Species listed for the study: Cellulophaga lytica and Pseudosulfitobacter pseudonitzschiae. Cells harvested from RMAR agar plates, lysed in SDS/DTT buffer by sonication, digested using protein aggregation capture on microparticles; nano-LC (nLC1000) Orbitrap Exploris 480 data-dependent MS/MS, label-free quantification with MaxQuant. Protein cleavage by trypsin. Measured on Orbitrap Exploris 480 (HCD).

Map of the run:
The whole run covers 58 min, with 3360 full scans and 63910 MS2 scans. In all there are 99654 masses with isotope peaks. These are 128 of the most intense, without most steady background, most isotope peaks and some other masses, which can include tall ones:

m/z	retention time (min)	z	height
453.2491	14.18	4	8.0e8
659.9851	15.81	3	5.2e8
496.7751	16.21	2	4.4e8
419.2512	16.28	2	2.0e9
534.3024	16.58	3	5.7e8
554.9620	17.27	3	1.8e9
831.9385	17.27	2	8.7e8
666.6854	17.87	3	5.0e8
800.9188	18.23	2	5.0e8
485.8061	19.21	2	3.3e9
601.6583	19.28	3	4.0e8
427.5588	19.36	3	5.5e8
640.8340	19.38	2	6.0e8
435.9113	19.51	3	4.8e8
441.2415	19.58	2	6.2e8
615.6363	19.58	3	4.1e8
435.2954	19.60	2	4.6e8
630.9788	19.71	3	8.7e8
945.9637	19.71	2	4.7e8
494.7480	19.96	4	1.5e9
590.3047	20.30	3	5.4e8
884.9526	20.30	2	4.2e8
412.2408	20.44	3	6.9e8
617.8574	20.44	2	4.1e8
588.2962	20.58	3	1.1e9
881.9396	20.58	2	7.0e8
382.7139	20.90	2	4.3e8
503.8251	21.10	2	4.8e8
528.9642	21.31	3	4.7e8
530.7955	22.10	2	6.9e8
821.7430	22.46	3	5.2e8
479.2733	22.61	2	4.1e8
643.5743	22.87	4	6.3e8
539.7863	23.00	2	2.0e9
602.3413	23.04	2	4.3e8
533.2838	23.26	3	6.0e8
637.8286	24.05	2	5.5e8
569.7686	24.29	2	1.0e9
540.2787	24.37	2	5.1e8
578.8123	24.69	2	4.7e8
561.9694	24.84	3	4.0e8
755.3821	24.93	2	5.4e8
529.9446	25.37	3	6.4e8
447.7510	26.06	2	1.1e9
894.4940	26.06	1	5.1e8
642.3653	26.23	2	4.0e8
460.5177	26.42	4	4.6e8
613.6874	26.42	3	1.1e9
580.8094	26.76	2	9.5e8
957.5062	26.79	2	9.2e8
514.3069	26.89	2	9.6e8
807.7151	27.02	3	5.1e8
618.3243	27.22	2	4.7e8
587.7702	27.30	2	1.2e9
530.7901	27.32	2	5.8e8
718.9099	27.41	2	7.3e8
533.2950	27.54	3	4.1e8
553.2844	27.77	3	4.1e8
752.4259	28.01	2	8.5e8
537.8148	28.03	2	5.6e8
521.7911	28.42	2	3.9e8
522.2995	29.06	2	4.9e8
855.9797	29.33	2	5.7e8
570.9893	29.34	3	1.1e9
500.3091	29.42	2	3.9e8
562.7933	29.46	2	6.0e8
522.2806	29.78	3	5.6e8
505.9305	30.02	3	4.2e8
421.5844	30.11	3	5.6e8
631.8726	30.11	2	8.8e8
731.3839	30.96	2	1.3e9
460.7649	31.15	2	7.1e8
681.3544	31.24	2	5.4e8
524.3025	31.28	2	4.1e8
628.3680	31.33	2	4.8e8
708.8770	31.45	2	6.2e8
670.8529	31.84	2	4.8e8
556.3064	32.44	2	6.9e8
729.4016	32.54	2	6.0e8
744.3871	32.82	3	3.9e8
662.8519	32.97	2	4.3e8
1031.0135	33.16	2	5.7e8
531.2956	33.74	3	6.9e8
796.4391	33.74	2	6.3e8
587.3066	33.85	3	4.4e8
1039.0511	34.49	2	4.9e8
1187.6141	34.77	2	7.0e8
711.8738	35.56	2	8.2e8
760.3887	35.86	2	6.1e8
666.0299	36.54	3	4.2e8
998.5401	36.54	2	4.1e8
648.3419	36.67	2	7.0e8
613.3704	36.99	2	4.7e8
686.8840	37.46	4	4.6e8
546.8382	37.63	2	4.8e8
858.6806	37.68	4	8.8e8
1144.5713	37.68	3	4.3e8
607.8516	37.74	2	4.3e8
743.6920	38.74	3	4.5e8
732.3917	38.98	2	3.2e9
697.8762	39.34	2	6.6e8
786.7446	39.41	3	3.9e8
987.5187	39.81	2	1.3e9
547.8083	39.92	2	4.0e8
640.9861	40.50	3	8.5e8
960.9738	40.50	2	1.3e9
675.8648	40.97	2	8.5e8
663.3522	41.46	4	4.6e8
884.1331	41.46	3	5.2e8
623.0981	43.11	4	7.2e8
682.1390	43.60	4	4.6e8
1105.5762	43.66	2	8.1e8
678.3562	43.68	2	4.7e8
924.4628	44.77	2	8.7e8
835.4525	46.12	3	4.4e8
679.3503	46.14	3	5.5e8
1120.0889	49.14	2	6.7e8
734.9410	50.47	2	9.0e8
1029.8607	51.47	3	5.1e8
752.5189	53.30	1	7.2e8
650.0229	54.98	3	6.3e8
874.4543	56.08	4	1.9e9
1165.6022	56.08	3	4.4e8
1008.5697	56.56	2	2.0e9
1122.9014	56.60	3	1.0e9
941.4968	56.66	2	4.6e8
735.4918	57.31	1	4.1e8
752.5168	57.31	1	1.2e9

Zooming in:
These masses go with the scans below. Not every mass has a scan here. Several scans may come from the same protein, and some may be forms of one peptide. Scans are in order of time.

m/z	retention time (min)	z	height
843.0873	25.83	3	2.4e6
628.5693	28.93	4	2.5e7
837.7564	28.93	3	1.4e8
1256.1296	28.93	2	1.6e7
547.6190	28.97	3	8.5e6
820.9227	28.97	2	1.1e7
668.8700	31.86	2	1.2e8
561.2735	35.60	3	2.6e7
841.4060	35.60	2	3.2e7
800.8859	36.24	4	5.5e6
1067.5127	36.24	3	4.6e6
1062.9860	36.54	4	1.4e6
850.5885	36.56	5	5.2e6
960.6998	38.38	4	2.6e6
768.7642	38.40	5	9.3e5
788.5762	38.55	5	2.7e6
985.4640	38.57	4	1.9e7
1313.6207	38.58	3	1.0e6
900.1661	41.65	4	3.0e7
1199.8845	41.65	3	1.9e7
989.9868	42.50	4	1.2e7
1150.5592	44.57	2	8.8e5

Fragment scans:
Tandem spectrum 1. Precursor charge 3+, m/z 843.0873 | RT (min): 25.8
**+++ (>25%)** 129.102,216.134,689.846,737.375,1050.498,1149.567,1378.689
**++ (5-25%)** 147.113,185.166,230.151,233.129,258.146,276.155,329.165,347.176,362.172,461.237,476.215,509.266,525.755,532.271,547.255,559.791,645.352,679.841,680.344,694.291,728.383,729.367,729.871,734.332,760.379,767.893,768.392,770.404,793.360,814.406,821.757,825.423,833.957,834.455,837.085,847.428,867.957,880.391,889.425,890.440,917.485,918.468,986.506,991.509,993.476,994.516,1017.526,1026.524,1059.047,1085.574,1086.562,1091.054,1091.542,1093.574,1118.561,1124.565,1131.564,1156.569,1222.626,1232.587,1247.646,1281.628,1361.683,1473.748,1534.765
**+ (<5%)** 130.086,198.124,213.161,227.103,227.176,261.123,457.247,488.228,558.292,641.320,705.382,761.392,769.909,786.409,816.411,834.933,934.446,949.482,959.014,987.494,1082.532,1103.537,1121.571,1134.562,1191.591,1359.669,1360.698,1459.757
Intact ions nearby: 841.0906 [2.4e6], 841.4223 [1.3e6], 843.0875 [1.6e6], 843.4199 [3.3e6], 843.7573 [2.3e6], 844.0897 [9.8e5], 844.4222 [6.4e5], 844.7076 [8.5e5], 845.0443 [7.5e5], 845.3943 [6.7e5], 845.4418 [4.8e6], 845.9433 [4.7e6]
Peak annotations:
| m/z | ion |
|---|---|
| 147.11 | y1 +K |
| 276.16 | y2 +E |
| 461.24 | y4 +NA |
| 532.27 | y5 +A |
| 645.35 | y6 +I |
| 760.38 | y7 +D |
| 889.43 | y8 +E |
| 1017.53 | y9 +K |
| 509.27 | y9^2 |
| 1118.56 | y10 +T |
| 559.79 | y10^2 |
| 1281.63 | y11 +Y |
| 641.32 | y11^2 |
| 1378.69 | y12 +P |
| 689.85 | y12^2 |
| 1534.77 | y14 +GV |
| 767.89 | y14^2 |
| 867.96 | y16^2 +SL |
| 917.49 | y17^2 +V |
| 1026.52 | y19^2 +AM(+15.99) |
| 1091.05 | y20^2 +E |
| 1156.57 | y21^2 +M |
| 216.13 | b2 +SK |
| 347.18 | b3 +M |
| 476.22 | b4 +E |
| 547.26 | b5 +A |
| 694.29 | b6 +M(+15.99) |
| 793.36 | b7 +V |
| 880.39 | b8 +S |
| 993.48 | b9 +L |
| 1050.50 | b10 +G |
| 525.76 | b10^2 |
| 1149.57 | b11 +V |
| 129.10 | y1-H2O |
| 130.09 | y1-NH3 |
| 258.15 | y2-H2O |
| 1459.76 | y13-H2O |
| 994.52 | y19-CH4SO^2 |
| 1059.05 | y20-CH4SO^2 |
| 1124.57 | y21-CH4SO^2 |
| 198.12 | b2-H2O |
| 329.17 | b3-H2O |
| 986.51 | b10-CH4SO |
| 1085.57 | b11-CH4SO |
| 1131.56 | b11-H2O |
| 1082.53 | b20-NH3^2 |
| 1121.57 | a11 |
| 821.76 | precursor-CH4SO^3 |
| 837.09 | precursor-H2O^3 |
| 230.15 | int. TK |
| 233.13 | int. PY-CO |
| 261.12 | int. PY |
| 362.17 | int. PYT |
| 734.33 | int. PYTKED |
| 768.39 | y14^2 isotope |
Peptide call: SKMEAM(+15.99)VSLGVPYTKEDIANAEK - 99%

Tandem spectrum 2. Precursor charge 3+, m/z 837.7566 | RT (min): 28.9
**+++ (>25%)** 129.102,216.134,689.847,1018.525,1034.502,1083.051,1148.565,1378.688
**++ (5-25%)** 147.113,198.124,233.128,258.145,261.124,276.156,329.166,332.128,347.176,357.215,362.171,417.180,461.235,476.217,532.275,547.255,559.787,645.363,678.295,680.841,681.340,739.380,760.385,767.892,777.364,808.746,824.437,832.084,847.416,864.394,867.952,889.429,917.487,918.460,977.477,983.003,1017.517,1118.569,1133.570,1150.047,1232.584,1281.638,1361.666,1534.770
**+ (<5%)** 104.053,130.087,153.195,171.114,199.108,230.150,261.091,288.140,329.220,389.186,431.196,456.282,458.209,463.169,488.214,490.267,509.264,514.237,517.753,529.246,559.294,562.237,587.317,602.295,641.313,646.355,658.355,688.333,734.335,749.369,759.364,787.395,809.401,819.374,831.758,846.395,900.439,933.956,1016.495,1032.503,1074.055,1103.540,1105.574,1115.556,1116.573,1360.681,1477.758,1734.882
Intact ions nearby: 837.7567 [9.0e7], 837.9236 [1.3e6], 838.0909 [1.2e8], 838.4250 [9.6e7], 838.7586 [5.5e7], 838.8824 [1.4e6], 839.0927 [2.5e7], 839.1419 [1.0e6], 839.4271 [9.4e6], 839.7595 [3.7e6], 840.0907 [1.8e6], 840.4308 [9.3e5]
Relative to scan 1, the neutral mass is about 15.99 Da lighter. Shared peaks include that scan's y11, y11^2, y12, y12^2, y14, y14^2, y16^2 and y17^2. Shifted by that mass: that scan's b6 to 678.30, b7 to 777.36, b8 to 864.39, b9 to 977.48, b10 to 1034.50.
Peak annotations:
| m/z | ion |
|---|---|
| 147.11 | y1 +K |
| 276.16 | y2 +E |
| 461.24 | y4 +NA |
| 532.28 | y5 +A |
| 645.36 | y6 +I |
| 760.39 | y7 +D |
| 889.43 | y8 +E |
| 1017.52 | y9 +K |
| 509.26 | y9^2 |
| 1118.57 | y10 +T |
| 559.79 | y10^2 |
| 1281.64 | y11 +Y |
| 641.31 | y11^2 |
| 1378.69 | y12 +P |
| 689.85 | y12^2 |
| 1477.76 | y13 +V |
| 739.38 | y13^2 |
| 1534.77 | y14 +G |
| 767.89 | y14^2 |
| 824.44 | y15^2 +L |
| 1734.88 | y16 +S |
| 867.95 | y16^2 |
| 917.49 | y17^2 +V |
| 983.00 | y18^2 +M |
| 1018.53 | y19^2 +A |
| 1148.57 | y21^2 +ME |
| 808.75 | y22^3 +K |
| 216.13 | b2 +SK |
| 347.18 | b3 +M |
| 476.22 | b4 +E |
| 547.26 | b5 +A |
| 678.30 | b6 +M |
| 777.36 | b7 +V |
| 389.19 | b7^2 |
| 864.39 | b8 +S |
| 977.48 | b9 +L |
| 1034.50 | b10 +G |
| 517.75 | b10^2 |
| 1133.57 | b11 +V |
| 933.96 | b17^2 |
| 129.10 | y1-H2O |
| 130.09 | y1-NH3 |
| 258.15 | y2-H2O |
| 1360.68 | y12-H2O |
| 1361.67 | y12-NH3 |
| 680.84 | y12-H2O^2 |
| 681.34 | y12-NH3^2 |
| 198.12 | b2-H2O |
| 199.11 | b2-NH3 |
| 329.17 | b3-H2O |
| 458.21 | b4-H2O |
| 529.25 | b5-H2O |
| 846.40 | b8-H2O |
| 1016.50 | b10-H2O |
| 1115.56 | b11-H2O |
| 688.33 | b13-H2O^2 |
| 749.37 | a7 |
| 1105.57 | a11 |
| 831.76 | precursor-H2O^3 |
| 832.08 | precursor-NH3^3 |
| 171.11 | int. LG |
| 230.15 | int. TK |
| 233.13 | int. PY-CO |
| 261.09 | int. ME |
| 261.12 | int. PY |
| 332.13 | int. MEA |
| 357.22 | int. VSLG |
| 362.17 | int. PYT |
| 431.20 | int. EAMV |
| 463.17 | int. MEAM |
| 490.27 | int. PYTK |
| 734.34 | int. PYTKED |
| 104.05 | imm M |
Peptide call: SKMEAMVSLGVPYTKEDIANAEK - 99%

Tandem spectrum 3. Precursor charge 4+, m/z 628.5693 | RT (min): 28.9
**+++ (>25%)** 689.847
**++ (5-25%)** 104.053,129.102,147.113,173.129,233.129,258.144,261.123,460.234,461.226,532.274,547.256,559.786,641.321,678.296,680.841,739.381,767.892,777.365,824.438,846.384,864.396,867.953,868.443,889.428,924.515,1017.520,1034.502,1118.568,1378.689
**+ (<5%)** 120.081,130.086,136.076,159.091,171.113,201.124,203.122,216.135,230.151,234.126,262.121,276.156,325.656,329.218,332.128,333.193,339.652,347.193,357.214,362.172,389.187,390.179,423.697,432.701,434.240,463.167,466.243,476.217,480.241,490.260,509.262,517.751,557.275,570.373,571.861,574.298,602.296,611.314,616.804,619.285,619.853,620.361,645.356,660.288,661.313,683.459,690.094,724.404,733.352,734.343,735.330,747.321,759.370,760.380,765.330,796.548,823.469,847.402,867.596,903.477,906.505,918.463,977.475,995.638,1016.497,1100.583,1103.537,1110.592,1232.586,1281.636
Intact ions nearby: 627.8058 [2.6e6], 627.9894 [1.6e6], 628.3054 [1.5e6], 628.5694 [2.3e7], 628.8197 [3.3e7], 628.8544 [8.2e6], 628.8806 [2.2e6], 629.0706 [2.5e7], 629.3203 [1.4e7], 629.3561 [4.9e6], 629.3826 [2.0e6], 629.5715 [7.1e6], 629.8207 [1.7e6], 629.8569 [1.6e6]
Same neutral mass as scan 2, in a different charge state and at about the same time. Shared peaks include scan 2's y11, y11^2, y12, y12^2, y13^2, y14^2, y15^2 and y16^2.
Peak annotations:
| m/z | ion |
|---|---|
| 147.11 | y1 +K |
| 276.16 | y2 +E |
| 347.19 | y3 +A |
| 532.27 | y5 +AN |
| 645.36 | y6 +I |
| 760.38 | y7 +D |
| 889.43 | y8 +E |
| 1017.52 | y9 +K |
| 509.26 | y9^2 |
| 1118.57 | y10 +T |
| 559.79 | y10^2 |
| 1281.64 | y11 +Y |
| 641.32 | y11^2 |
| 1378.69 | y12 +P |
| 689.85 | y12^2 |
| 460.23 | y12^3 |
| 739.38 | y13^2 +V |
| 767.89 | y14^2 +G |
| 824.44 | y15^2 +L |
| 867.95 | y16^2 +S |
| 216.14 | b2 +SK |
| 476.22 | b4 +ME |
| 547.26 | b5 +A |
| 678.30 | b6 +M |
| 339.65 | b6^2 |
| 777.37 | b7 +V |
| 389.19 | b7^2 |
| 864.40 | b8 +S |
| 432.70 | b8^2 |
| 977.48 | b9 +L |
| 1034.50 | b10 +G |
| 517.75 | b10^2 |
| 129.10 | y1-H2O |
| 130.09 | y1-NH3 |
| 258.14 | y2-H2O |
| 680.84 | y12-H2O^2 |
| 759.37 | y14-NH3^2 |
| 660.29 | b6-H2O |
| 846.38 | b8-H2O |
| 423.70 | b8-H2O^2 |
| 480.24 | b9-H2O^2 |
| 1016.50 | b10-H2O |
| 171.11 | int. LG |
| 173.13 | int. SL-CO |
| 201.12 | int. SL |
| 230.15 | int. TK |
| 233.13 | int. PY-CO |
| 261.12 | int. PY |
| 332.13 | int. MEA |
| 357.21 | int. VSLG |
| 362.17 | int. PYT |
| 463.17 | int. MEAM |
| 104.05 | imm M |
| 136.08 | imm Y |
Peptide call: SKMEAMVSLGVPYTKEDIANAEK - 99%
Likely interfering peptide: RPLEDIVTWK, 2+, precursor 628.85. Ions: y2 333.19, y3 434.24, b5 611.31, b6 724.40, b7 823.47, b8 924.52, b9 1110.59

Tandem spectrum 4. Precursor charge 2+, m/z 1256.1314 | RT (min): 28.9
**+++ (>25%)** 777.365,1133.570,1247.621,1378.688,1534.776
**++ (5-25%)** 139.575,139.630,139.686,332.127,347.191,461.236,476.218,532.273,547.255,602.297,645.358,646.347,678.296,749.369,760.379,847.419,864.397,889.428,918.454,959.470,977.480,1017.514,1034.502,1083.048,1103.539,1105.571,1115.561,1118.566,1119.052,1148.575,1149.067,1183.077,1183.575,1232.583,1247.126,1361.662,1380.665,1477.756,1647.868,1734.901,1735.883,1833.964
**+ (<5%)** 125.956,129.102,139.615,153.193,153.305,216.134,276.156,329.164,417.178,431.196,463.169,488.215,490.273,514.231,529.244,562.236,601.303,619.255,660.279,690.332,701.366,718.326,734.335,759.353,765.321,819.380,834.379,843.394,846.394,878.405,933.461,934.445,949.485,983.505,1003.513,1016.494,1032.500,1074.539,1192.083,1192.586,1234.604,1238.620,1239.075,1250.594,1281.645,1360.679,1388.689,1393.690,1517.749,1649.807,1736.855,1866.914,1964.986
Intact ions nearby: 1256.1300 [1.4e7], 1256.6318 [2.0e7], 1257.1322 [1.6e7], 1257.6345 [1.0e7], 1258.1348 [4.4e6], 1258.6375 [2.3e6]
The same neutral mass as scan 3, in a different charge state and at about the same time. Recurring here: that scan's y5, y6, y7, y8, y9, y10, y11 and y12.
Peak annotations:
| m/z | ion |
|---|---|
| 276.16 | y2 +EK |
| 347.19 | y3 +A |
| 461.24 | y4 +N |
| 532.27 | y5 +A |
| 645.36 | y6 +I |
| 760.38 | y7 +D |
| 889.43 | y8 +E |
| 1017.51 | y9 +K |
| 1118.57 | y10 +T |
| 1281.65 | y11 +Y |
| 1378.69 | y12 +P |
| 1477.76 | y13 +V |
| 1534.78 | y14 +G |
| 1647.87 | y15 +L |
| 1734.90 | y16 +S |
| 1833.96 | y17 +V |
| 1148.58 | y21^2 |
| 216.13 | b2 +SK |
| 476.22 | b4 +ME |
| 547.26 | b5 +A |
| 678.30 | b6 +M |
| 777.37 | b7 +V |
| 864.40 | b8 +S |
| 977.48 | b9 +L |
| 1034.50 | b10 +G |
| 1133.57 | b11 +V |
| 1393.69 | b13 +PY |
| 1866.91 | b17 |
| 1183.08 | b22^2 |
| 129.10 | y1-H2O |
| 1360.68 | y12-H2O |
| 1361.66 | y12-NH3 |
| 1517.75 | y14-NH3 |
| 329.16 | b3-H2O |
| 529.24 | b5-H2O |
| 660.28 | b6-H2O |
| 759.35 | b7-H2O |
| 846.39 | b8-H2O |
| 959.47 | b9-H2O |
| 1016.49 | b10-H2O |
| 1115.56 | b11-H2O |
| 749.37 | a7 |
| 949.49 | a9 |
| 1105.57 | a11 |
| 1247.13 | precursor-H2O^2 |
| 1247.62 | precursor-NH3^2 |
| 332.13 | int. MEA |
| 431.20 | int. EAMV |
| 463.17 | int. MEAM |
| 734.34 | int. PYTKED |
| 1149.07 | y21^2 isotope |
| 1183.58 | b22^2 isotope |
Peptide call: SKMEAMVSLGVPYTKEDIANAEK - 99%

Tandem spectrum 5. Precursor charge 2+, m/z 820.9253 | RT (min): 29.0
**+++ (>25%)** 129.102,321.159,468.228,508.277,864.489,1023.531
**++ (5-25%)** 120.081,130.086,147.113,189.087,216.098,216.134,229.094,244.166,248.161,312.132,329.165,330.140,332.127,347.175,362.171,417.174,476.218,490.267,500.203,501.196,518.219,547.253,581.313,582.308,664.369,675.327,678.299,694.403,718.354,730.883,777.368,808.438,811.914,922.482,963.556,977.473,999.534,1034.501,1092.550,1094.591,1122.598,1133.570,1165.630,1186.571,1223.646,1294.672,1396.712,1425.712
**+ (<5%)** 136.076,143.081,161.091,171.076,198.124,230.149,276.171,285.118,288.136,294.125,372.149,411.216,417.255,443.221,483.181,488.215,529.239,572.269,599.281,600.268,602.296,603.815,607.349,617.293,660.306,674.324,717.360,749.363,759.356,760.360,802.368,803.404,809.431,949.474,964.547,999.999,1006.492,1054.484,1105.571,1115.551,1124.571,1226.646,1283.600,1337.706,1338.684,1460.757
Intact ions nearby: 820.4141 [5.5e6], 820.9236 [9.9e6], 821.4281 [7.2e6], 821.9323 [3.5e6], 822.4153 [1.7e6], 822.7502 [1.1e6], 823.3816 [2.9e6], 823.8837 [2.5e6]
Relative to scan 2, this peptide measures about 870.41 Da lighter. Shared peaks include scan 2's b4, b5, b6, b7, b9, b10, b11 and y1. Shifted by that mass: that scan's y10 to 248.16 (y2 here), y12 to 508.28 (y4 here), y13 to 607.35 (y5 here), y14 to 664.37 (y6 here), y16 to 864.49 (y8 here).
Peak annotations:
| m/z | ion |
|---|---|
| 147.11 | y1 +K |
| 248.16 | y2 +T |
| 508.28 | y4 +PY |
| 607.35 | y5 +V |
| 664.37 | y6 +G |
| 864.49 | y8 +SL |
| 963.56 | y9 +V |
| 1094.59 | y10 +M |
| 1165.63 | y11 +A |
| 1294.67 | y12 +E |
| 1425.71 | y13 +M |
| 216.13 | b2 +SK |
| 347.18 | b3 +M |
| 476.22 | b4 +E |
| 547.25 | b5 +A |
| 678.30 | b6 +M |
| 777.37 | b7 +V |
| 977.47 | b9 +SL |
| 1034.50 | b10 +G |
| 1133.57 | b11 +V |
| 129.10 | y1-H2O |
| 130.09 | y1-NH3 |
| 230.15 | y2-H2O |
| 490.27 | y4-H2O |
| 198.12 | b2-H2O |
| 329.17 | b3-H2O |
| 529.24 | b5-H2O |
| 759.36 | b7-H2O |
| 1115.55 | b11-H2O |
| 1105.57 | a11 |
| 811.91 | precursor-H2O^2 |
| 332.13 | int. MEA |
| 362.17 | int. PYT |
| 136.08 | imm Y |
Peptide call: SKMEAMVSLGVPYTK - 99%

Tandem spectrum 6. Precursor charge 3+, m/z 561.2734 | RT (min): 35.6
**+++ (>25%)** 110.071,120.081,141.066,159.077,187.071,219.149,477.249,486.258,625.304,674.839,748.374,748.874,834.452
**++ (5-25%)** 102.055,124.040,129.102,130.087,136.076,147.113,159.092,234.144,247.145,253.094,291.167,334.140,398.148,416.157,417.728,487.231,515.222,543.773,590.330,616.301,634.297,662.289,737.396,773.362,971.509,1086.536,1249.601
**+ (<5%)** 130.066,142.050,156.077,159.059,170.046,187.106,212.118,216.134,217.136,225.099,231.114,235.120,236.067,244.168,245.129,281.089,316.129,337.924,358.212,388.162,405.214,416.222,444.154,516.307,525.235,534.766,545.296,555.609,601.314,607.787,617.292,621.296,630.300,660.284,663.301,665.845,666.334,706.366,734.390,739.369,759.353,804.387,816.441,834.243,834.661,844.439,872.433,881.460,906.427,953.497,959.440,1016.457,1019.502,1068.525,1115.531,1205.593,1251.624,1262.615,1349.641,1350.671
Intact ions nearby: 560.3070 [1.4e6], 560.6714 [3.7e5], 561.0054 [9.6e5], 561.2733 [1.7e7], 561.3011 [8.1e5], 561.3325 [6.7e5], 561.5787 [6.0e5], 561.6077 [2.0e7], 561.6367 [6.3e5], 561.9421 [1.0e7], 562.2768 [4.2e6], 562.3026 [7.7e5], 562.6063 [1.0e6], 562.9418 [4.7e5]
Peak annotations:
| m/z | ion |
|---|---|
| 147.11 | y1 +K |
| 234.14 | y2 +S |
| 291.17 | y3 +G |
| 477.25 | y4 +W |
| 590.33 | y5 +L |
| 737.40 | y6 +F |
| 834.45 | y7 +P |
| 417.73 | y7^2 |
| 971.51 | y8 +H |
| 486.26 | y8^2 |
| 1086.54 | y9 +D |
| 543.77 | y9^2 |
| 1249.60 | y10 +Y |
| 625.30 | y10^2 |
| 674.84 | y11^2 +V |
| 748.37 | y12^2 +F |
| 187.07 | b2 +GE |
| 334.14 | b3 +F |
| 129.10 | y1-H2O |
| 130.09 | y1-NH3 |
| 216.13 | y2-H2O |
| 816.44 | y7-H2O |
| 953.50 | y8-H2O |
| 1068.53 | y9-H2O |
| 534.77 | y9-H2O^2 |
| 616.30 | y10-H2O^2 |
| 739.37 | y12-H2O^2 |
| 804.39 | y13-NH3^2 |
| 316.13 | b3-H2O |
| 759.35 | b13-H2O^2 |
| 159.08 | a2 |
| 217.14 | int. PF-CO |
| 219.15 | int. FV-CO |
| 225.10 | int. DH-CO |
| 235.12 | int. HP |
| 245.13 | int. PF |
| 247.15 | int. FV |
| 253.09 | int. DH |
| 358.21 | int. PFL |
| 416.16 | int. YDH |
| 515.22 | int. VYDH |
| 525.24 | int. FVYD |
| 601.31 | int. PFLWG |
| 102.06 | imm E |
| 110.07 | imm H |
| 120.08 | imm F |
| 136.08 | imm Y |
| 159.09 | imm W |
| 748.87 | y12^2 isotope |
Peptide call: GEFVYDHPFLWGSK - 99%

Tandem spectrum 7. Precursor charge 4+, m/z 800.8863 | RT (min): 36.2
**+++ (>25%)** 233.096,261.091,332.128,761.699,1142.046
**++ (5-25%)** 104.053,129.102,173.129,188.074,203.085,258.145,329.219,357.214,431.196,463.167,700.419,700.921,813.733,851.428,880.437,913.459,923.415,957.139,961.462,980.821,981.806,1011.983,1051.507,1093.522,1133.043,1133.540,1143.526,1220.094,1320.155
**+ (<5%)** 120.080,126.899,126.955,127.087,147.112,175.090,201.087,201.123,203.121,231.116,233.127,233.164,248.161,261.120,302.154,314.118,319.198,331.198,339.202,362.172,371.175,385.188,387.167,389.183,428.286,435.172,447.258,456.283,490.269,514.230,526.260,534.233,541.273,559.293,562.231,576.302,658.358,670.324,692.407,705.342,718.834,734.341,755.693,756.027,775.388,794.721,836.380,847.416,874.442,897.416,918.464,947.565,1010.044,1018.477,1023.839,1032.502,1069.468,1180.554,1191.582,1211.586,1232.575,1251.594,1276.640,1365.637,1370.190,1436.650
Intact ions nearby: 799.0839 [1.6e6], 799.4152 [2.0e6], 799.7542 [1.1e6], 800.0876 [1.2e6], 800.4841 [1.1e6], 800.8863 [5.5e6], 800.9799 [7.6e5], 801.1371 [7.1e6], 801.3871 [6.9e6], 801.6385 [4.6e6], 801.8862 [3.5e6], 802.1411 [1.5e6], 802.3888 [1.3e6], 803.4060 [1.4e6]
Peak annotations:
| m/z | ion |
|---|---|
| 147.11 | y1 +K |
| 248.16 | y2 +T |
| 319.20 | y3 +A |
| 447.26 | y4 +Q |
| 576.30 | y5 +E |
| 705.34 | y6 +E |
| 836.38 | y7 +M |
| 923.42 | y8 +S |
| 1051.51 | y9 +K |
| 526.26 | y9^2 |
| 1180.55 | y10 +E |
| 1251.59 | y11 +A |
| 1365.64 | y12 +N |
| 1436.65 | y13 +A |
| 718.83 | y13^2 |
| 775.39 | y14^2 +I |
| 897.42 | y16^2 +ED |
| 961.46 | y17^2 +K |
| 1011.98 | y18^2 +T |
| 1093.52 | y19^2 +Y |
| 1142.05 | y20^2 +P |
| 761.70 | y20^3 |
| 1191.58 | y21^2 +V |
| 794.72 | y21^3 |
| 1220.09 | y22^2 +G |
| 813.73 | y22^3 |
| 1276.64 | y23^2 +L |
| 851.43 | y23^3 |
| 1320.16 | y24^2 +S |
| 880.44 | y24^3 |
| 913.46 | y25^3 +V |
| 957.14 | y26^3 +M |
| 980.82 | y27^3 +A |
| 1023.84 | y28^3 +E |
| 261.09 | b2 +ME |
| 332.13 | b3 +A |
| 463.17 | b4 +M |
| 562.23 | b5 +V |
| 918.46 | b17^2 |
| 129.10 | y1-H2O |
| 1133.04 | y20-H2O^2 |
| 1133.54 | y20-NH3^2 |
| 1211.59 | y22-NH3^2 |
| 314.12 | b3-H2O |
| 233.10 | a2 |
| 435.17 | a4 |
| 173.13 | int. SL-CO |
| 175.09 | int. AM-CO |
| 201.09 | int. EA |
| 201.12 | int. SL |
| 203.09 | int. AM |
| 203.12 | int. MV-CO |
| 231.12 | int. MV |
| 258.15 | int. KE |
| 302.15 | int. AMV |
| 357.21 | int. VSLG |
| 362.17 | int. PYT |
| 431.20 | int. EAMV |
| 490.27 | int. PYTK |
| 734.34 | int. PYTKED |
| 104.05 | imm M |
Peptide call: MEAMVSLGVPYTKEDIANAEKSMEEQATK - 99%

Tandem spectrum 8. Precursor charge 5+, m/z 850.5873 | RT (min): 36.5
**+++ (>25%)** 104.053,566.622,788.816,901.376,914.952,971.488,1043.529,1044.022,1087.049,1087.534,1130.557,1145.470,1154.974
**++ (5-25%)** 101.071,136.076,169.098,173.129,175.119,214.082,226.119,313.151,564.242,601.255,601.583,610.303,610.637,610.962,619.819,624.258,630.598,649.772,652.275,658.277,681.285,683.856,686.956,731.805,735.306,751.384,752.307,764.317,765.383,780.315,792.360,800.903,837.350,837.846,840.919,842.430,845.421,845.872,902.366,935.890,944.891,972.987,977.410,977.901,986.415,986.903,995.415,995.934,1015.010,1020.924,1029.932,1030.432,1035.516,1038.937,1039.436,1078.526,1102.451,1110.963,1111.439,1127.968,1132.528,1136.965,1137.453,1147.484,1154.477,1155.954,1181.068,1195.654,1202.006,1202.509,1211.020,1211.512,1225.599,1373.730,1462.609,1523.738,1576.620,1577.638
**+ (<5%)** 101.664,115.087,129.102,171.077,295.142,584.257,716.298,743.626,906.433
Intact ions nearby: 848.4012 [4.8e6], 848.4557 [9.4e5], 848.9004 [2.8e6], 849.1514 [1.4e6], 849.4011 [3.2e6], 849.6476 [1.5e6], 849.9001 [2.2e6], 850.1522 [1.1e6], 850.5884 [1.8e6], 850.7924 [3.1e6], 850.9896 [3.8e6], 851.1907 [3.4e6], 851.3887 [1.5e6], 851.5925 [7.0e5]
Peak annotations:
| m/z | ion |
|---|---|
| 175.12 | y1 +R |
| 619.82 | y9^2 |
| 683.86 | y10^2 +Q |
| 765.38 | y11^2 +Y |
| 800.90 | y12^2 +A |
| 566.62 | y13^3 +P |
| 914.95 | y14^2 +M |
| 610.30 | y14^3 |
| 971.49 | y15^2 +I |
| 1015.01 | y16^2 +S |
| 1043.53 | y17^2 +G |
| 1087.05 | y18^2 +S |
| 1130.56 | y19^2 +S |
| 1181.07 | y20^2 +T |
| 1030.43 | b8 |
| 584.26 | b9^2 +H |
| 649.77 | b10^2 +M |
| 1576.62 | b12 +YD |
| 788.82 | b12^2 |
| 837.35 | b13^2 +P |
| 901.38 | b14^2 +Q |
| 601.26 | b14^3 |
| 944.89 | b15^2 +S |
| 995.42 | b16^2 +T |
| 1038.94 | b17^2 +S |
| 1110.96 | b19^2 +SG |
| 1154.48 | b20^2 +S |
| 1211.02 | b21^2 +I |
| 652.28 | y5-H2O |
| 1035.52 | y8-NH3 |
| 840.92 | y13-NH3^2 |
| 906.43 | y14-NH3^2 |
| 1078.53 | y18-NH3^2 |
| 780.32 | b12-NH3^2 |
| 935.89 | b15-H2O^2 |
| 986.42 | b16-H2O^2 |
| 986.90 | b16-NH3^2 |
| 1029.93 | b17-H2O^2 |
| 1102.45 | b19-NH3^2 |
| 1145.47 | b20-H2O^2 |
| 1202.01 | b21-H2O^2 |
| 1202.51 | b21-NH3^2 |
| 169.10 | int. PA |
| 226.12 | int. PQ |
| 295.14 | int. PQS-H2O |
| 313.15 | int. PQS |
| 101.07 | imm Q |
| 104.05 | imm M |
| 136.08 | imm Y |
| 610.64 | y14^3 isotope |
| 837.85 | b13^2 isotope |
| 1039.44 | b17^2 isotope |
| 1044.02 | y17^2 isotope |
| 1154.97 | b20^2 isotope |
| 1211.51 | b21^2 isotope |
Peptide call: YSDNWHLNHMYDPQSTSSGSIMPAYQWLIRNEHDR - 99%

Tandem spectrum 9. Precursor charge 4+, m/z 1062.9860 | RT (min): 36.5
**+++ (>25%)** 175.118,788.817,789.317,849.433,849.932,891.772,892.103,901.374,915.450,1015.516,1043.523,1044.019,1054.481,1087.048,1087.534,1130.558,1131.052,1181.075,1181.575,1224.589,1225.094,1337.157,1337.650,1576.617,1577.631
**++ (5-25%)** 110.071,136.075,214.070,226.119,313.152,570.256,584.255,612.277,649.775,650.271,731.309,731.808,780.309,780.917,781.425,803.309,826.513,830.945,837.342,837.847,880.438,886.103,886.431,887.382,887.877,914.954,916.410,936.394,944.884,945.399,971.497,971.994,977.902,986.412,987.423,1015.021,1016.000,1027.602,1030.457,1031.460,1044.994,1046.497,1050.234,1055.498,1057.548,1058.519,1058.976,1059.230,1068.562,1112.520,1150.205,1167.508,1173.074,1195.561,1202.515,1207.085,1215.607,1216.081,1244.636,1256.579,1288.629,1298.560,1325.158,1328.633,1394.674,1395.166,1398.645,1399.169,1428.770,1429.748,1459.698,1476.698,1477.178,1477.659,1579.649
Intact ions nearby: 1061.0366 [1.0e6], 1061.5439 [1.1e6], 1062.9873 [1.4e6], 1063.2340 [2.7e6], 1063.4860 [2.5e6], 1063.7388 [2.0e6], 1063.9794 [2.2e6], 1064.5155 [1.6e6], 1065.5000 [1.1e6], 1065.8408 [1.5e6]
Same neutral mass as scan 8, in a different charge state and at about the same time. Shared peaks include scan 8's y1, y14^2, y15^2, y16^2, y17^2, y18^2, y19^2 and y20^2.
Peak annotations:
| m/z | ion |
|---|---|
| 175.12 | y1 +R |
| 849.43 | y13^2 |
| 914.95 | y14^2 +M |
| 971.50 | y15^2 +I |
| 1015.02 | y16^2 +S |
| 1043.52 | y17^2 +G |
| 1087.05 | y18^2 +S |
| 1130.56 | y19^2 +S |
| 1181.08 | y20^2 +T |
| 1224.59 | y21^2 +S |
| 1288.63 | y22^2 +Q |
| 1337.16 | y23^2 +P |
| 891.77 | y23^3 |
| 1394.67 | y24^2 +D |
| 803.31 | b6 |
| 916.41 | b7 +L |
| 1030.46 | b8 +N |
| 1167.51 | b9 +H |
| 584.26 | b9^2 |
| 1298.56 | b10 +M |
| 649.78 | b10^2 |
| 731.31 | b11^2 +Y |
| 1576.62 | b12 +D |
| 788.82 | b12^2 |
| 837.34 | b13^2 +P |
| 901.37 | b14^2 +Q |
| 944.88 | b15^2 +S |
| 1215.61 | y21-H2O^2 |
| 1216.08 | y21-NH3^2 |
| 1328.63 | y23-NH3^2 |
| 780.31 | b12-NH3^2 |
| 936.39 | b15-NH3^2 |
| 986.41 | b16-H2O^2 |
| 1202.52 | b21-NH3^2 |
| 313.15 | int. PQS |
| 110.07 | imm H |
| 136.08 | imm Y |
| 731.81 | b11^2 isotope |
| 789.32 | b12^2 isotope |
| 837.85 | b13^2 isotope |
| 849.93 | y13^2 isotope |
| 892.10 | y23^3 isotope |
| 915.45 | y14^2 isotope |
| 971.99 | y15^2 isotope |
| 1015.52 | y16^2 isotope |
| 1031.46 | b8 isotope |
| 1044.02 | y17^2 isotope |
| 1131.05 | y19^2 isotope |
| 1181.58 | y20^2 isotope |
| 1225.09 | y21^2 isotope |
| 1337.65 | y23^2 isotope |
| 1395.17 | y24^2 isotope |
| 1577.63 | b12 isotope |
Peptide call: YSDNWHLNHMYDPQSTSSGSIMPAYQWLIRNEHDR - 99%

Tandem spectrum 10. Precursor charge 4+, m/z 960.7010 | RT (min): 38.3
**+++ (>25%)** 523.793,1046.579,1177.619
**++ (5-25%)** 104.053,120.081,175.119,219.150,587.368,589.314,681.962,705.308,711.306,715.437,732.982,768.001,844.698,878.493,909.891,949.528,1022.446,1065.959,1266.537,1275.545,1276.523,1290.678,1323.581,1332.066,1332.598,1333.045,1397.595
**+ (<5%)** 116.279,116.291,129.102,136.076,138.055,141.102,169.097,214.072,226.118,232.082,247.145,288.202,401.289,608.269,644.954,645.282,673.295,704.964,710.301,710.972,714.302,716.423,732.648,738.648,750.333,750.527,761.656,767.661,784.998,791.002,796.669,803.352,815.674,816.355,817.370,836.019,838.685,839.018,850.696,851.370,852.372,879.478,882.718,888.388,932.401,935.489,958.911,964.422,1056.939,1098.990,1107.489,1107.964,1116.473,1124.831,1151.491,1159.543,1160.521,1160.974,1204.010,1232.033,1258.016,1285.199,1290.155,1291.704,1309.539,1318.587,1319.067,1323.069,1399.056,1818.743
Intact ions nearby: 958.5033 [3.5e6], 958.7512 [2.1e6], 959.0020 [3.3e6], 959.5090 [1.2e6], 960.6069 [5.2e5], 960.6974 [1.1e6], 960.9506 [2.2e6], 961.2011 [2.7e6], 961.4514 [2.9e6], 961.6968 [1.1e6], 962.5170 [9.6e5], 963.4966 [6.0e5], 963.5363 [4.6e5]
Peak annotations:
| m/z | ion |
|---|---|
| 175.12 | y1 +R |
| 288.20 | y2 +I |
| 401.29 | y3 +L |
| 587.37 | y4 +W |
| 715.44 | y5 +Q |
| 878.49 | y6 +Y |
| 949.53 | y7 +A |
| 1046.58 | y8 +P |
| 523.79 | y8^2 |
| 1177.62 | y9 +M |
| 589.31 | y9^2 |
| 1290.68 | y10 +I |
| 608.27 | b6 |
| 705.31 | b12^2 |
| 852.37 | b14^2 +MY |
| 1818.74 | b15 +D |
| 909.89 | b15^2 |
| 1022.45 | b17^2 +PQ |
| 681.96 | b17^3 |
| 1065.96 | b18^2 +S |
| 710.97 | b18^3 |
| 1116.47 | b19^2 +T |
| 1232.03 | b22^2 +SSG |
| 1275.55 | b23^2 +S |
| 850.70 | b23^3 |
| 1332.07 | b24^2 +I |
| 888.39 | b24^3 |
| 1397.60 | b25^2 +M |
| 964.42 | b26^3 +P |
| 1332.60 | y23-H2O^2 |
| 226.12 | b3-NH3 |
| 1056.94 | b18-H2O^2 |
| 1107.49 | b19-H2O^2 |
| 1107.96 | b19-NH3^2 |
| 1151.49 | b20-NH3^2 |
| 1266.54 | b23-H2O^2 |
| 1323.07 | b24-H2O^2 |
| 1323.58 | b24-NH3^2 |
| 141.10 | int. PA-CO |
| 169.10 | int. PA |
| 104.05 | imm M |
| 136.08 | imm Y |
| 711.31 | b18^3 isotope |
Peptide call: GGKYSDNWHLNHMYDPQSTSSGSIMPAYQWLIR - 99%

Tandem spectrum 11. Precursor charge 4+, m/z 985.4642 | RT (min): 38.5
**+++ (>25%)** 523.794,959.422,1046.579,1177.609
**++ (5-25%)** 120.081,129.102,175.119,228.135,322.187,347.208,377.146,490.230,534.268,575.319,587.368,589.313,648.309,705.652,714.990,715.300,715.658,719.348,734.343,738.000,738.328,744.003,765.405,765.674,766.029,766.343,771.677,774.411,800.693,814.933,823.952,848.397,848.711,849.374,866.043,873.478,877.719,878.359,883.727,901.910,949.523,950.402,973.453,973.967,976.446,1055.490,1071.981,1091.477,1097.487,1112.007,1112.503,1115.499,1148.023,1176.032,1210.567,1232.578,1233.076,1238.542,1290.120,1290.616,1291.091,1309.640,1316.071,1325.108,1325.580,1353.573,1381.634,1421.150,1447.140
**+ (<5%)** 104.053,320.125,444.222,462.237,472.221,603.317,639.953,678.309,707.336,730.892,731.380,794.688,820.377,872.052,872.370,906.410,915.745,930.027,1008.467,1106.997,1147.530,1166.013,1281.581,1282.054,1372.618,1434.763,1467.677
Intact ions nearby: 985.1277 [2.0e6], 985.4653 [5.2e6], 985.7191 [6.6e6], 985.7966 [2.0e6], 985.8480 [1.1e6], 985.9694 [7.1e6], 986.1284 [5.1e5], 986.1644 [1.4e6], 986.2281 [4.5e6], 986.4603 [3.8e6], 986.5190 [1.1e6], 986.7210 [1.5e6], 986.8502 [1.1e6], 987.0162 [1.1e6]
Compared with scan 10, this peptide measures about 99.05 Da heavier. Shared peaks include scan 10's y1, y4, y7, y8, y8^2, y9 and y9^2. Moved by the same mass, divided by the ion's charge: scan 10's b6 to 707.34 (b7 here), b14^2 to 901.91 (b15^2 here), b15^2 to 959.42 (b16^2 here), b17^2 to 1071.98 (b18^2 here), b17^3 to 714.99 (b18^3 here).
Peak annotations:
| m/z | ion |
|---|---|
| 175.12 | y1 +R |
| 587.37 | y4 +WLI |
| 949.52 | y7 +AYQ |
| 1046.58 | y8 +P |
| 523.79 | y8^2 |
| 1177.61 | y9 +M |
| 589.31 | y9^2 |
| 1434.76 | y12 +GSI |
| 707.34 | b7 |
| 820.38 | b14^2 |
| 901.91 | b15^2 +Y |
| 959.42 | b16^2 +D |
| 639.95 | b16^3 |
| 1071.98 | b18^2 +PQ |
| 714.99 | b18^3 |
| 1115.50 | b19^2 +S |
| 744.00 | b19^3 |
| 1166.01 | b20^2 +T |
| 1281.58 | b23^2 +SSG |
| 883.73 | b24^3 +S |
| 1381.63 | b25^2 +I |
| 1447.14 | b26^2 +M |
| 950.40 | b16-H2O^2 |
| 1107.00 | b19-NH3^2 |
| 1316.07 | b24-H2O^2 |
| 1372.62 | b25-H2O^2 |
| 129.10 | a2 |
| 104.05 | imm M |
Peptide call: VGGKYSDNWHLNHMYDPQSTSSGSIMPAYQWLIR - 90%

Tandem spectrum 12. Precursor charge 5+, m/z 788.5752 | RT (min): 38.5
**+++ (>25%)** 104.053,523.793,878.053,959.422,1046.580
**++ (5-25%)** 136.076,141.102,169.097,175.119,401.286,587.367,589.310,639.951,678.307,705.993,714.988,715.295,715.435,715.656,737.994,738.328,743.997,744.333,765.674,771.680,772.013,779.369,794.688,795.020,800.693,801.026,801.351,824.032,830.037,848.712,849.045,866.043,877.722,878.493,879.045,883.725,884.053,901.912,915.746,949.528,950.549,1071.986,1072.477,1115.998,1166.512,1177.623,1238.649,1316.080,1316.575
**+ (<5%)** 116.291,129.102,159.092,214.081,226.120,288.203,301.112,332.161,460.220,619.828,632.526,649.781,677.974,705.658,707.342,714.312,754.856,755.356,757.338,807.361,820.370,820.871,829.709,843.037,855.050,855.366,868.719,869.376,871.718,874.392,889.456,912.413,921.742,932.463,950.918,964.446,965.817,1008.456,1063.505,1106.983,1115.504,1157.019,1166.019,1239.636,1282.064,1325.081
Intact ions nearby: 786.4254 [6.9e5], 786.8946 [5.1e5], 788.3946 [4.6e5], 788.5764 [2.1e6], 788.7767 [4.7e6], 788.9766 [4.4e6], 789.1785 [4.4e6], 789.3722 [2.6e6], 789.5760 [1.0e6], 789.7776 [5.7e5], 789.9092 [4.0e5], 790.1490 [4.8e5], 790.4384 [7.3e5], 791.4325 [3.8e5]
Same neutral mass as scan 11, at another charge and at about the same time. Shared peaks include scan 11's b24^3, y1, y4, y7, y8, y8^2, y9 and y9^2.
Peak annotations:
| m/z | ion |
|---|---|
| 175.12 | y1 +R |
| 288.20 | y2 +I |
| 401.29 | y3 +L |
| 587.37 | y4 +W |
| 715.44 | y5 +Q |
| 878.49 | y6 +Y |
| 949.53 | y7 +A |
| 1046.58 | y8 +P |
| 523.79 | y8^2 |
| 1177.62 | y9 +M |
| 589.31 | y9^2 |
| 932.46 | y24^3 |
| 707.34 | b7 |
| 754.86 | b13^2 |
| 820.37 | b14^2 +M |
| 901.91 | b15^2 +Y |
| 959.42 | b16^2 +D |
| 639.95 | b16^3 |
| 1071.99 | b18^2 +PQ |
| 714.99 | b18^3 |
| 1115.50 | b19^2 +S |
| 744.00 | b19^3 |
| 1166.02 | b20^2 +T |
| 1325.08 | b24^2 |
| 883.73 | b24^3 |
| 950.92 | b16-NH3^2 |
| 1106.98 | b19-NH3^2 |
| 1157.02 | b20-H2O^2 |
| 1316.08 | b24-H2O^2 |
| 1316.58 | b24-NH3^2 |
| 129.10 | a2 |
| 141.10 | int. PA-CO |
| 169.10 | int. PA |
| 226.12 | int. PQ |
| 332.16 | int. PAY |
| 460.22 | int. PAYQ |
| 104.05 | imm M |
| 136.08 | imm Y |
| 159.09 | imm W |
| 744.33 | b19^3 isotope |
| 755.36 | b13^2 isotope |
| 820.87 | b14^2 isotope |
| 884.05 | b24^3 isotope |
| 1116.00 | b19^2 isotope |
| 1166.51 | b20^2 isotope |
Peptide call: VGGKYSDNWHLNHMYDPQSTSSGSIMPAYQWLIR - 99%

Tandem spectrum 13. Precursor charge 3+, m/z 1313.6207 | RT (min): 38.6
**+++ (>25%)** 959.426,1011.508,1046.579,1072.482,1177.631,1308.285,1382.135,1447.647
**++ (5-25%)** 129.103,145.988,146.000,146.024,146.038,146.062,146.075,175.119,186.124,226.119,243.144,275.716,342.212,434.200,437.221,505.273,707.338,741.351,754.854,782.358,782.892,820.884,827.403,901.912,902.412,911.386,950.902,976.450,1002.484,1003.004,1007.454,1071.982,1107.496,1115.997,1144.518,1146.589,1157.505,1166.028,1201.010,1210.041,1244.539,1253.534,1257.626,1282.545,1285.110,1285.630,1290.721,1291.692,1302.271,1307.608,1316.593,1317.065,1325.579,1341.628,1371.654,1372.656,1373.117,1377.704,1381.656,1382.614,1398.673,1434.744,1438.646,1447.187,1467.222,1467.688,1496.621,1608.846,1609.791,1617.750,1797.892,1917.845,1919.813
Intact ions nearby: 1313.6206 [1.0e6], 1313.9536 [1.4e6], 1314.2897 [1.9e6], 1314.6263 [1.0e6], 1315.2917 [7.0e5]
Same neutral mass as scan 12, at another charge and at about the same time. The peaks in common include that scan's b13^2, b15^2, b16^2, b18^2, b20^2, y1, y8 and y9.
Peak annotations:
| m/z | ion |
|---|---|
| 175.12 | y1 +R |
| 1046.58 | y8 |
| 1177.63 | y9 +M |
| 1290.72 | y10 +I |
| 1434.74 | y12 +GS |
| 1608.85 | y14 +SS |
| 1011.51 | y18^2 |
| 1341.63 | y23^2 |
| 342.21 | b4 |
| 505.27 | b5 +Y |
| 707.34 | b7 +SD |
| 1007.45 | b9 +NW |
| 1144.52 | b10 +H |
| 1257.63 | b11 +L |
| 1371.65 | b12 +N |
| 754.85 | b13^2 +H |
| 901.91 | b15^2 +MY |
| 1917.85 | b16 +D |
| 959.43 | b16^2 |
| 1071.98 | b18^2 +PQ |
| 1166.03 | b20^2 +ST |
| 1003.00 | y18-NH3^2 |
| 950.90 | b16-NH3^2 |
| 1157.51 | b20-NH3^2 |
| 1201.01 | b21-NH3^2 |
| 1244.54 | b22-NH3^2 |
| 1373.12 | b25-NH3^2 |
| 1438.65 | b26-NH3^2 |
| 129.10 | a2 |
| 186.12 | a3 |
| 1307.61 | precursor-H2O^3 |
| 226.12 | int. PQ |
| 243.14 | int. GGK |
| 902.41 | b15^2 isotope |
| 1072.48 | b18^2 isotope |
| 1372.66 | b12 isotope |
Peptide call: VGGKYSDNWHLNHMYDPQSTSSGSIMPAYQWLIR - 99%

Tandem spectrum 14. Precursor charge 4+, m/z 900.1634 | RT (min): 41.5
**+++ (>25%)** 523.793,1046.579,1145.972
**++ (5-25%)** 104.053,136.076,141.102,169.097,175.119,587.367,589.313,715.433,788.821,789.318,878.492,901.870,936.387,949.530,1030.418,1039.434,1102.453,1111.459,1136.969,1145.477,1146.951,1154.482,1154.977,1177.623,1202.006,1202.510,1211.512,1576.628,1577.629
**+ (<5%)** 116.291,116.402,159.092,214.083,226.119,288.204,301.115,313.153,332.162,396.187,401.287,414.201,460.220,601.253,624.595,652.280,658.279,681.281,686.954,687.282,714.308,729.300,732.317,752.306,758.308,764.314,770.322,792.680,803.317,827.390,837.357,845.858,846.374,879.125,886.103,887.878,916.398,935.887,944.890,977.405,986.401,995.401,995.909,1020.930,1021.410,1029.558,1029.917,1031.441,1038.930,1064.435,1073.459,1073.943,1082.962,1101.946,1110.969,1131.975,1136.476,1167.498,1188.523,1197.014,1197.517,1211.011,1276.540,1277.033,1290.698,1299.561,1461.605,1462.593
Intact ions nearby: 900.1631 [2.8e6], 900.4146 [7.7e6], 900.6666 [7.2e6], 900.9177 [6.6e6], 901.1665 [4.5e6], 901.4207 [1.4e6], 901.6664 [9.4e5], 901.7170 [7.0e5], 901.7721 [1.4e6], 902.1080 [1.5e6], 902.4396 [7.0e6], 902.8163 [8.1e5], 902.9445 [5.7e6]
Relative to scan 10, the neutral mass is about 242.15 Da lighter. The peaks in common include scan 10's y5, y6, y7, y8, y8^2, y9, y9^2 and y10. Shifted by that mass, divided by the ion's charge: scan 10's b15^2 to 788.82 (b12^2 here), b17^3 to 601.25 (b14^3 here), b18^2 to 944.89 (b15^2 here), b19^2 to 995.40 (b16^2 here), b22^2 to 1110.97 (b19^2 here).
Peak annotations:
| m/z | ion |
|---|---|
| 175.12 | y1 +R |
| 288.20 | y2 +I |
| 401.29 | y3 +L |
| 587.37 | y4 +W |
| 715.43 | y5 +Q |
| 878.49 | y6 +Y |
| 949.53 | y7 +A |
| 1046.58 | y8 +P |
| 523.79 | y8^2 |
| 1177.62 | y9 +M |
| 589.31 | y9^2 |
| 1290.70 | y10 +I |
| 803.32 | b6 |
| 916.40 | b7 +L |
| 1167.50 | b9 +NH |
| 1461.61 | b11 +MY |
| 1576.63 | b12 +D |
| 788.82 | b12^2 |
| 837.36 | b13^2 +P |
| 601.25 | b14^3 +Q |
| 944.89 | b15^2 +S |
| 995.40 | b16^2 +T |
| 1038.93 | b17^2 +S |
| 1110.97 | b19^2 +SG |
| 1154.48 | b20^2 +S |
| 1211.01 | b21^2 +I |
| 1276.54 | b22^2 +M |
| 1029.56 | y8-NH3 |
| 935.89 | b15-H2O^2 |
| 936.39 | b15-NH3^2 |
| 986.40 | b16-H2O^2 |
| 1029.92 | b17-H2O^2 |
| 1073.94 | b18-NH3^2 |
| 1101.95 | b19-H2O^2 |
| 1102.45 | b19-NH3^2 |
| 1145.48 | b20-H2O^2 |
| 1145.97 | b20-NH3^2 |
| 1202.01 | b21-H2O^2 |
| 1202.51 | b21-NH3^2 |
| 141.10 | int. PA-CO |
| 169.10 | int. PA |
| 226.12 | int. PQ |
| 313.15 | int. PQS |
| 332.16 | int. SIM |
| 414.20 | int. PQST |
| 460.22 | int. PAYQ |
| 104.05 | imm M |
| 136.08 | imm Y |
| 159.09 | imm W |
| 789.32 | b12^2 isotope |
| 995.91 | b16^2 isotope |
| 1030.42 | b17-H2O^2 isotope |
| 1154.98 | b20^2 isotope |
| 1211.51 | b21^2 isotope |
| 1277.03 | b22^2 isotope |
| 1577.63 | b12 isotope |
Peptide call: YSDNWHLNHMYDPQSTSSGSIMPAYQWLIR - 99%

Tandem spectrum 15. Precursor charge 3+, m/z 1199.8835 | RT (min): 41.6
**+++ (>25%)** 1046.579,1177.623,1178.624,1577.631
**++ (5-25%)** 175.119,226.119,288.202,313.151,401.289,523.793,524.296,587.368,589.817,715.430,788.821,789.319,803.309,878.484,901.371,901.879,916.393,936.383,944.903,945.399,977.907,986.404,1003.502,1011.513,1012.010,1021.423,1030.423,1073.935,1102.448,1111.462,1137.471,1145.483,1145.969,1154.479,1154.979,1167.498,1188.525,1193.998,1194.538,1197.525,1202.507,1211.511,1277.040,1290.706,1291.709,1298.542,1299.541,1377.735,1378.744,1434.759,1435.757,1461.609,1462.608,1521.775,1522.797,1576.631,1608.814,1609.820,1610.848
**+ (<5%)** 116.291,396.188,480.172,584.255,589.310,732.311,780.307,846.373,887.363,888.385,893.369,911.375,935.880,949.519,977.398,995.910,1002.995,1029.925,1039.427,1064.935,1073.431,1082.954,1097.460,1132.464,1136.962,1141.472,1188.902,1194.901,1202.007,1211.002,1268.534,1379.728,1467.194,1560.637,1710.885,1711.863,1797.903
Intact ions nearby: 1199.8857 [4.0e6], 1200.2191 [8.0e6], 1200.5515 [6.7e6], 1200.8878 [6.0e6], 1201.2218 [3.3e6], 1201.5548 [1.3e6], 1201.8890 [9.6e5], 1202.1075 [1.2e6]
Same neutral mass as scan 14, in a different charge state and at about the same time. The peaks in common include scan 14's y5, y6, y7, y8, y8^2, y9, y9^2 and y10.
Peak annotations:
| m/z | ion |
|---|---|
| 175.12 | y1 +R |
| 288.20 | y2 +I |
| 401.29 | y3 +L |
| 587.37 | y4 +W |
| 715.43 | y5 +Q |
| 878.48 | y6 +Y |
| 949.52 | y7 +A |
| 1046.58 | y8 +P |
| 523.79 | y8^2 |
| 1177.62 | y9 +M |
| 589.31 | y9^2 |
| 1290.71 | y10 +I |
| 1377.74 | y11 +S |
| 1434.76 | y12 +G |
| 1521.78 | y13 +S |
| 1608.81 | y14 +S |
| 1011.51 | y18^2 |
| 480.17 | b4 |
| 803.31 | b6 +WH |
| 916.39 | b7 +L |
| 1030.42 | b8 +N |
| 1167.50 | b9 +H |
| 584.26 | b9^2 |
| 1298.54 | b10 +M |
| 1461.61 | b11 +Y |
| 1576.63 | b12 +D |
| 788.82 | b12^2 |
| 901.37 | b14^2 +PQ |
| 944.90 | b15^2 +S |
| 1154.48 | b20^2 |
| 1211.00 | b21^2 +I |
| 1003.00 | y18-NH3^2 |
| 780.31 | b12-NH3^2 |
| 935.88 | b15-H2O^2 |
| 936.38 | b15-NH3^2 |
| 986.40 | b16-H2O^2 |
| 1029.93 | b17-H2O^2 |
| 1073.43 | b18-H2O^2 |
| 1073.94 | b18-NH3^2 |
| 1102.45 | b19-NH3^2 |
| 1145.48 | b20-H2O^2 |
| 1145.97 | b20-NH3^2 |
| 1202.01 | b21-H2O^2 |
| 1202.51 | b21-NH3^2 |
| 226.12 | int. PQ |
| 313.15 | int. PQS |
| 524.30 | y8^2 isotope |
| 589.82 | y9^2 isotope |
| 789.32 | b12^2 isotope |
| 901.88 | b14^2 isotope |
| 945.40 | b15^2 isotope |
| 1003.50 | y18-NH3^2 isotope |
| 1012.01 | y18^2 isotope |
| 1178.62 | y9 isotope |
| 1291.71 | y10 isotope |
| 1299.54 | b10 isotope |
| 1378.74 | y11 isotope |
| 1435.76 | y12 isotope |
| 1462.61 | b11 isotope |
| 1577.63 | b12 isotope |
| 1609.82 | y14 isotope |
Peptide call: YSDNWHLNHMYDPQSTSSGSIMPAYQWLIR - 99%

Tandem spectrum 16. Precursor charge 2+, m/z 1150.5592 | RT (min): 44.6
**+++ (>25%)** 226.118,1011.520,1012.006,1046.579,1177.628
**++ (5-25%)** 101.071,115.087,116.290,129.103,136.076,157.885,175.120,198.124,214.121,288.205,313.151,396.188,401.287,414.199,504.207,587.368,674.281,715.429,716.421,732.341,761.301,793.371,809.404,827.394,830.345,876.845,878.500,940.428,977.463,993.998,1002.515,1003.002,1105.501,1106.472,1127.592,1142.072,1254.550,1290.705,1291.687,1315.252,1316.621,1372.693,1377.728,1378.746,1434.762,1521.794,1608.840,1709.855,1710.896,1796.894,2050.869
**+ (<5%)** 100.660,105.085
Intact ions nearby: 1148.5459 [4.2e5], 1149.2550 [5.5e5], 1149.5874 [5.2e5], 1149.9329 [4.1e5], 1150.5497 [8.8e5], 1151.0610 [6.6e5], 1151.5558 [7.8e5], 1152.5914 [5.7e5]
Against scan 14, this peptide measures about 1297.52 Da lighter. Shared peaks include that scan's y2, y3, y4, y5, y6, y8, y9 and y10.
Peak annotations:
| m/z | ion |
|---|---|
| 175.12 | y1 +R |
| 288.21 | y2 +I |
| 401.29 | y3 +L |
| 587.37 | y4 +W |
| 715.43 | y5 +Q |
| 878.50 | y6 +Y |
| 1046.58 | y8 +PA |
| 1177.63 | y9 +M |
| 1290.71 | y10 +I |
| 1377.73 | y11 +S |
| 1434.76 | y12 +G |
| 1521.79 | y13 +S |
| 1608.84 | y14 +S |
| 1709.86 | y15 +T |
| 1796.89 | y16 +S |
| 1011.52 | y18^2 +PQ |
| 504.21 | b4 |
| 1254.55 | b12 |
| 1002.52 | y18-H2O^2 |
| 1003.00 | y18-NH3^2 |
| 674.28 | b6-H2O |
| 761.30 | b7-H2O |
| 1105.50 | b11-H2O |
| 1106.47 | b11-NH3 |
| 198.12 | int. PQ-CO |
| 226.12 | int. PQ |
| 313.15 | int. PQS |
| 414.20 | int. PQST |
| 101.07 | imm Q |
| 136.08 | imm Y |
Peptide call: YDPQSTSSGSIMPAYQWLIR - 99%

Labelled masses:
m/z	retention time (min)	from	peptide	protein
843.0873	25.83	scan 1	SKMEAM(+15.99)VSLGVPYTKEDIANAEK	cytochrome-c oxidase (F0RE97)
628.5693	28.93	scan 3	SKMEAMVSLGVPYTKEDIANAEK	cytochrome-c oxidase (F0RE97)
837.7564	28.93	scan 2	SKMEAMVSLGVPYTKEDIANAEK	cytochrome-c oxidase (F0RE97)
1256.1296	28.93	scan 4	SKMEAMVSLGVPYTKEDIANAEK	cytochrome-c oxidase (F0RE97)
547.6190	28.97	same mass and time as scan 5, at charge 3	SKMEAMVSLGVPYTK	cytochrome-c oxidase (F0RE97)
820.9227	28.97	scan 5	SKMEAMVSLGVPYTK	cytochrome-c oxidase (F0RE97)
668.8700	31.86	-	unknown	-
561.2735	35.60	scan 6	GEFVYDHPFLWGSK	cytochrome-c oxidase (F0RE97)
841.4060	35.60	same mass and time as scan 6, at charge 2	GEFVYDHPFLWGSK	cytochrome-c oxidase (F0RE97)
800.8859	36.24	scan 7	MEAMVSLGVPYTKEDIANAEKSMEEQATK	cytochrome-c oxidase (F0RE97)
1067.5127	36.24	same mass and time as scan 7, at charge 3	MEAMVSLGVPYTKEDIANAEKSMEEQATK	cytochrome-c oxidase (F0RE97)
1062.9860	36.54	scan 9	YSDNWHLNHMYDPQSTSSGSIMPAYQWLIRNEHDR	cytochrome-c oxidase (F0RE97)
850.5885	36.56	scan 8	YSDNWHLNHMYDPQSTSSGSIMPAYQWLIRNEHDR	cytochrome-c oxidase (F0RE97)
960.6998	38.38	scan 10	GGKYSDNWHLNHMYDPQSTSSGSIMPAYQWLIR	cytochrome-c oxidase (F0RE97)
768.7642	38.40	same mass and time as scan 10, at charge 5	GGKYSDNWHLNHMYDPQSTSSGSIMPAYQWLIR	cytochrome-c oxidase (F0RE97)
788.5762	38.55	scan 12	VGGKYSDNWHLNHMYDPQSTSSGSIMPAYQWLIR	cytochrome-c oxidase (F0RE97)
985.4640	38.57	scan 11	VGGKYSDNWHLNHMYDPQSTSSGSIMPAYQWLIR	cytochrome-c oxidase (F0RE97)
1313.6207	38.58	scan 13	VGGKYSDNWHLNHMYDPQSTSSGSIMPAYQWLIR	cytochrome-c oxidase (F0RE97)
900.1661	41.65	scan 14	YSDNWHLNHMYDPQSTSSGSIMPAYQWLIR	cytochrome-c oxidase (F0RE97)
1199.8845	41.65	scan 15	YSDNWHLNHMYDPQSTSSGSIMPAYQWLIR	cytochrome-c oxidase (F0RE97)
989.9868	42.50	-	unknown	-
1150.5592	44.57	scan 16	YDPQSTSSGSIMPAYQWLIR	cytochrome-c oxidase (F0RE97)

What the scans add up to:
- Scans 1, 2, 3, 4, 5, 6, 7, 8, 9, 10, 11, 12, 13, 14, 15 and 16: 9 peptides of cytochrome-c oxidase (Celly_2050, F0RE97). These scans cover residues 574-587, 596-634 and 639-669 of its 732 residues.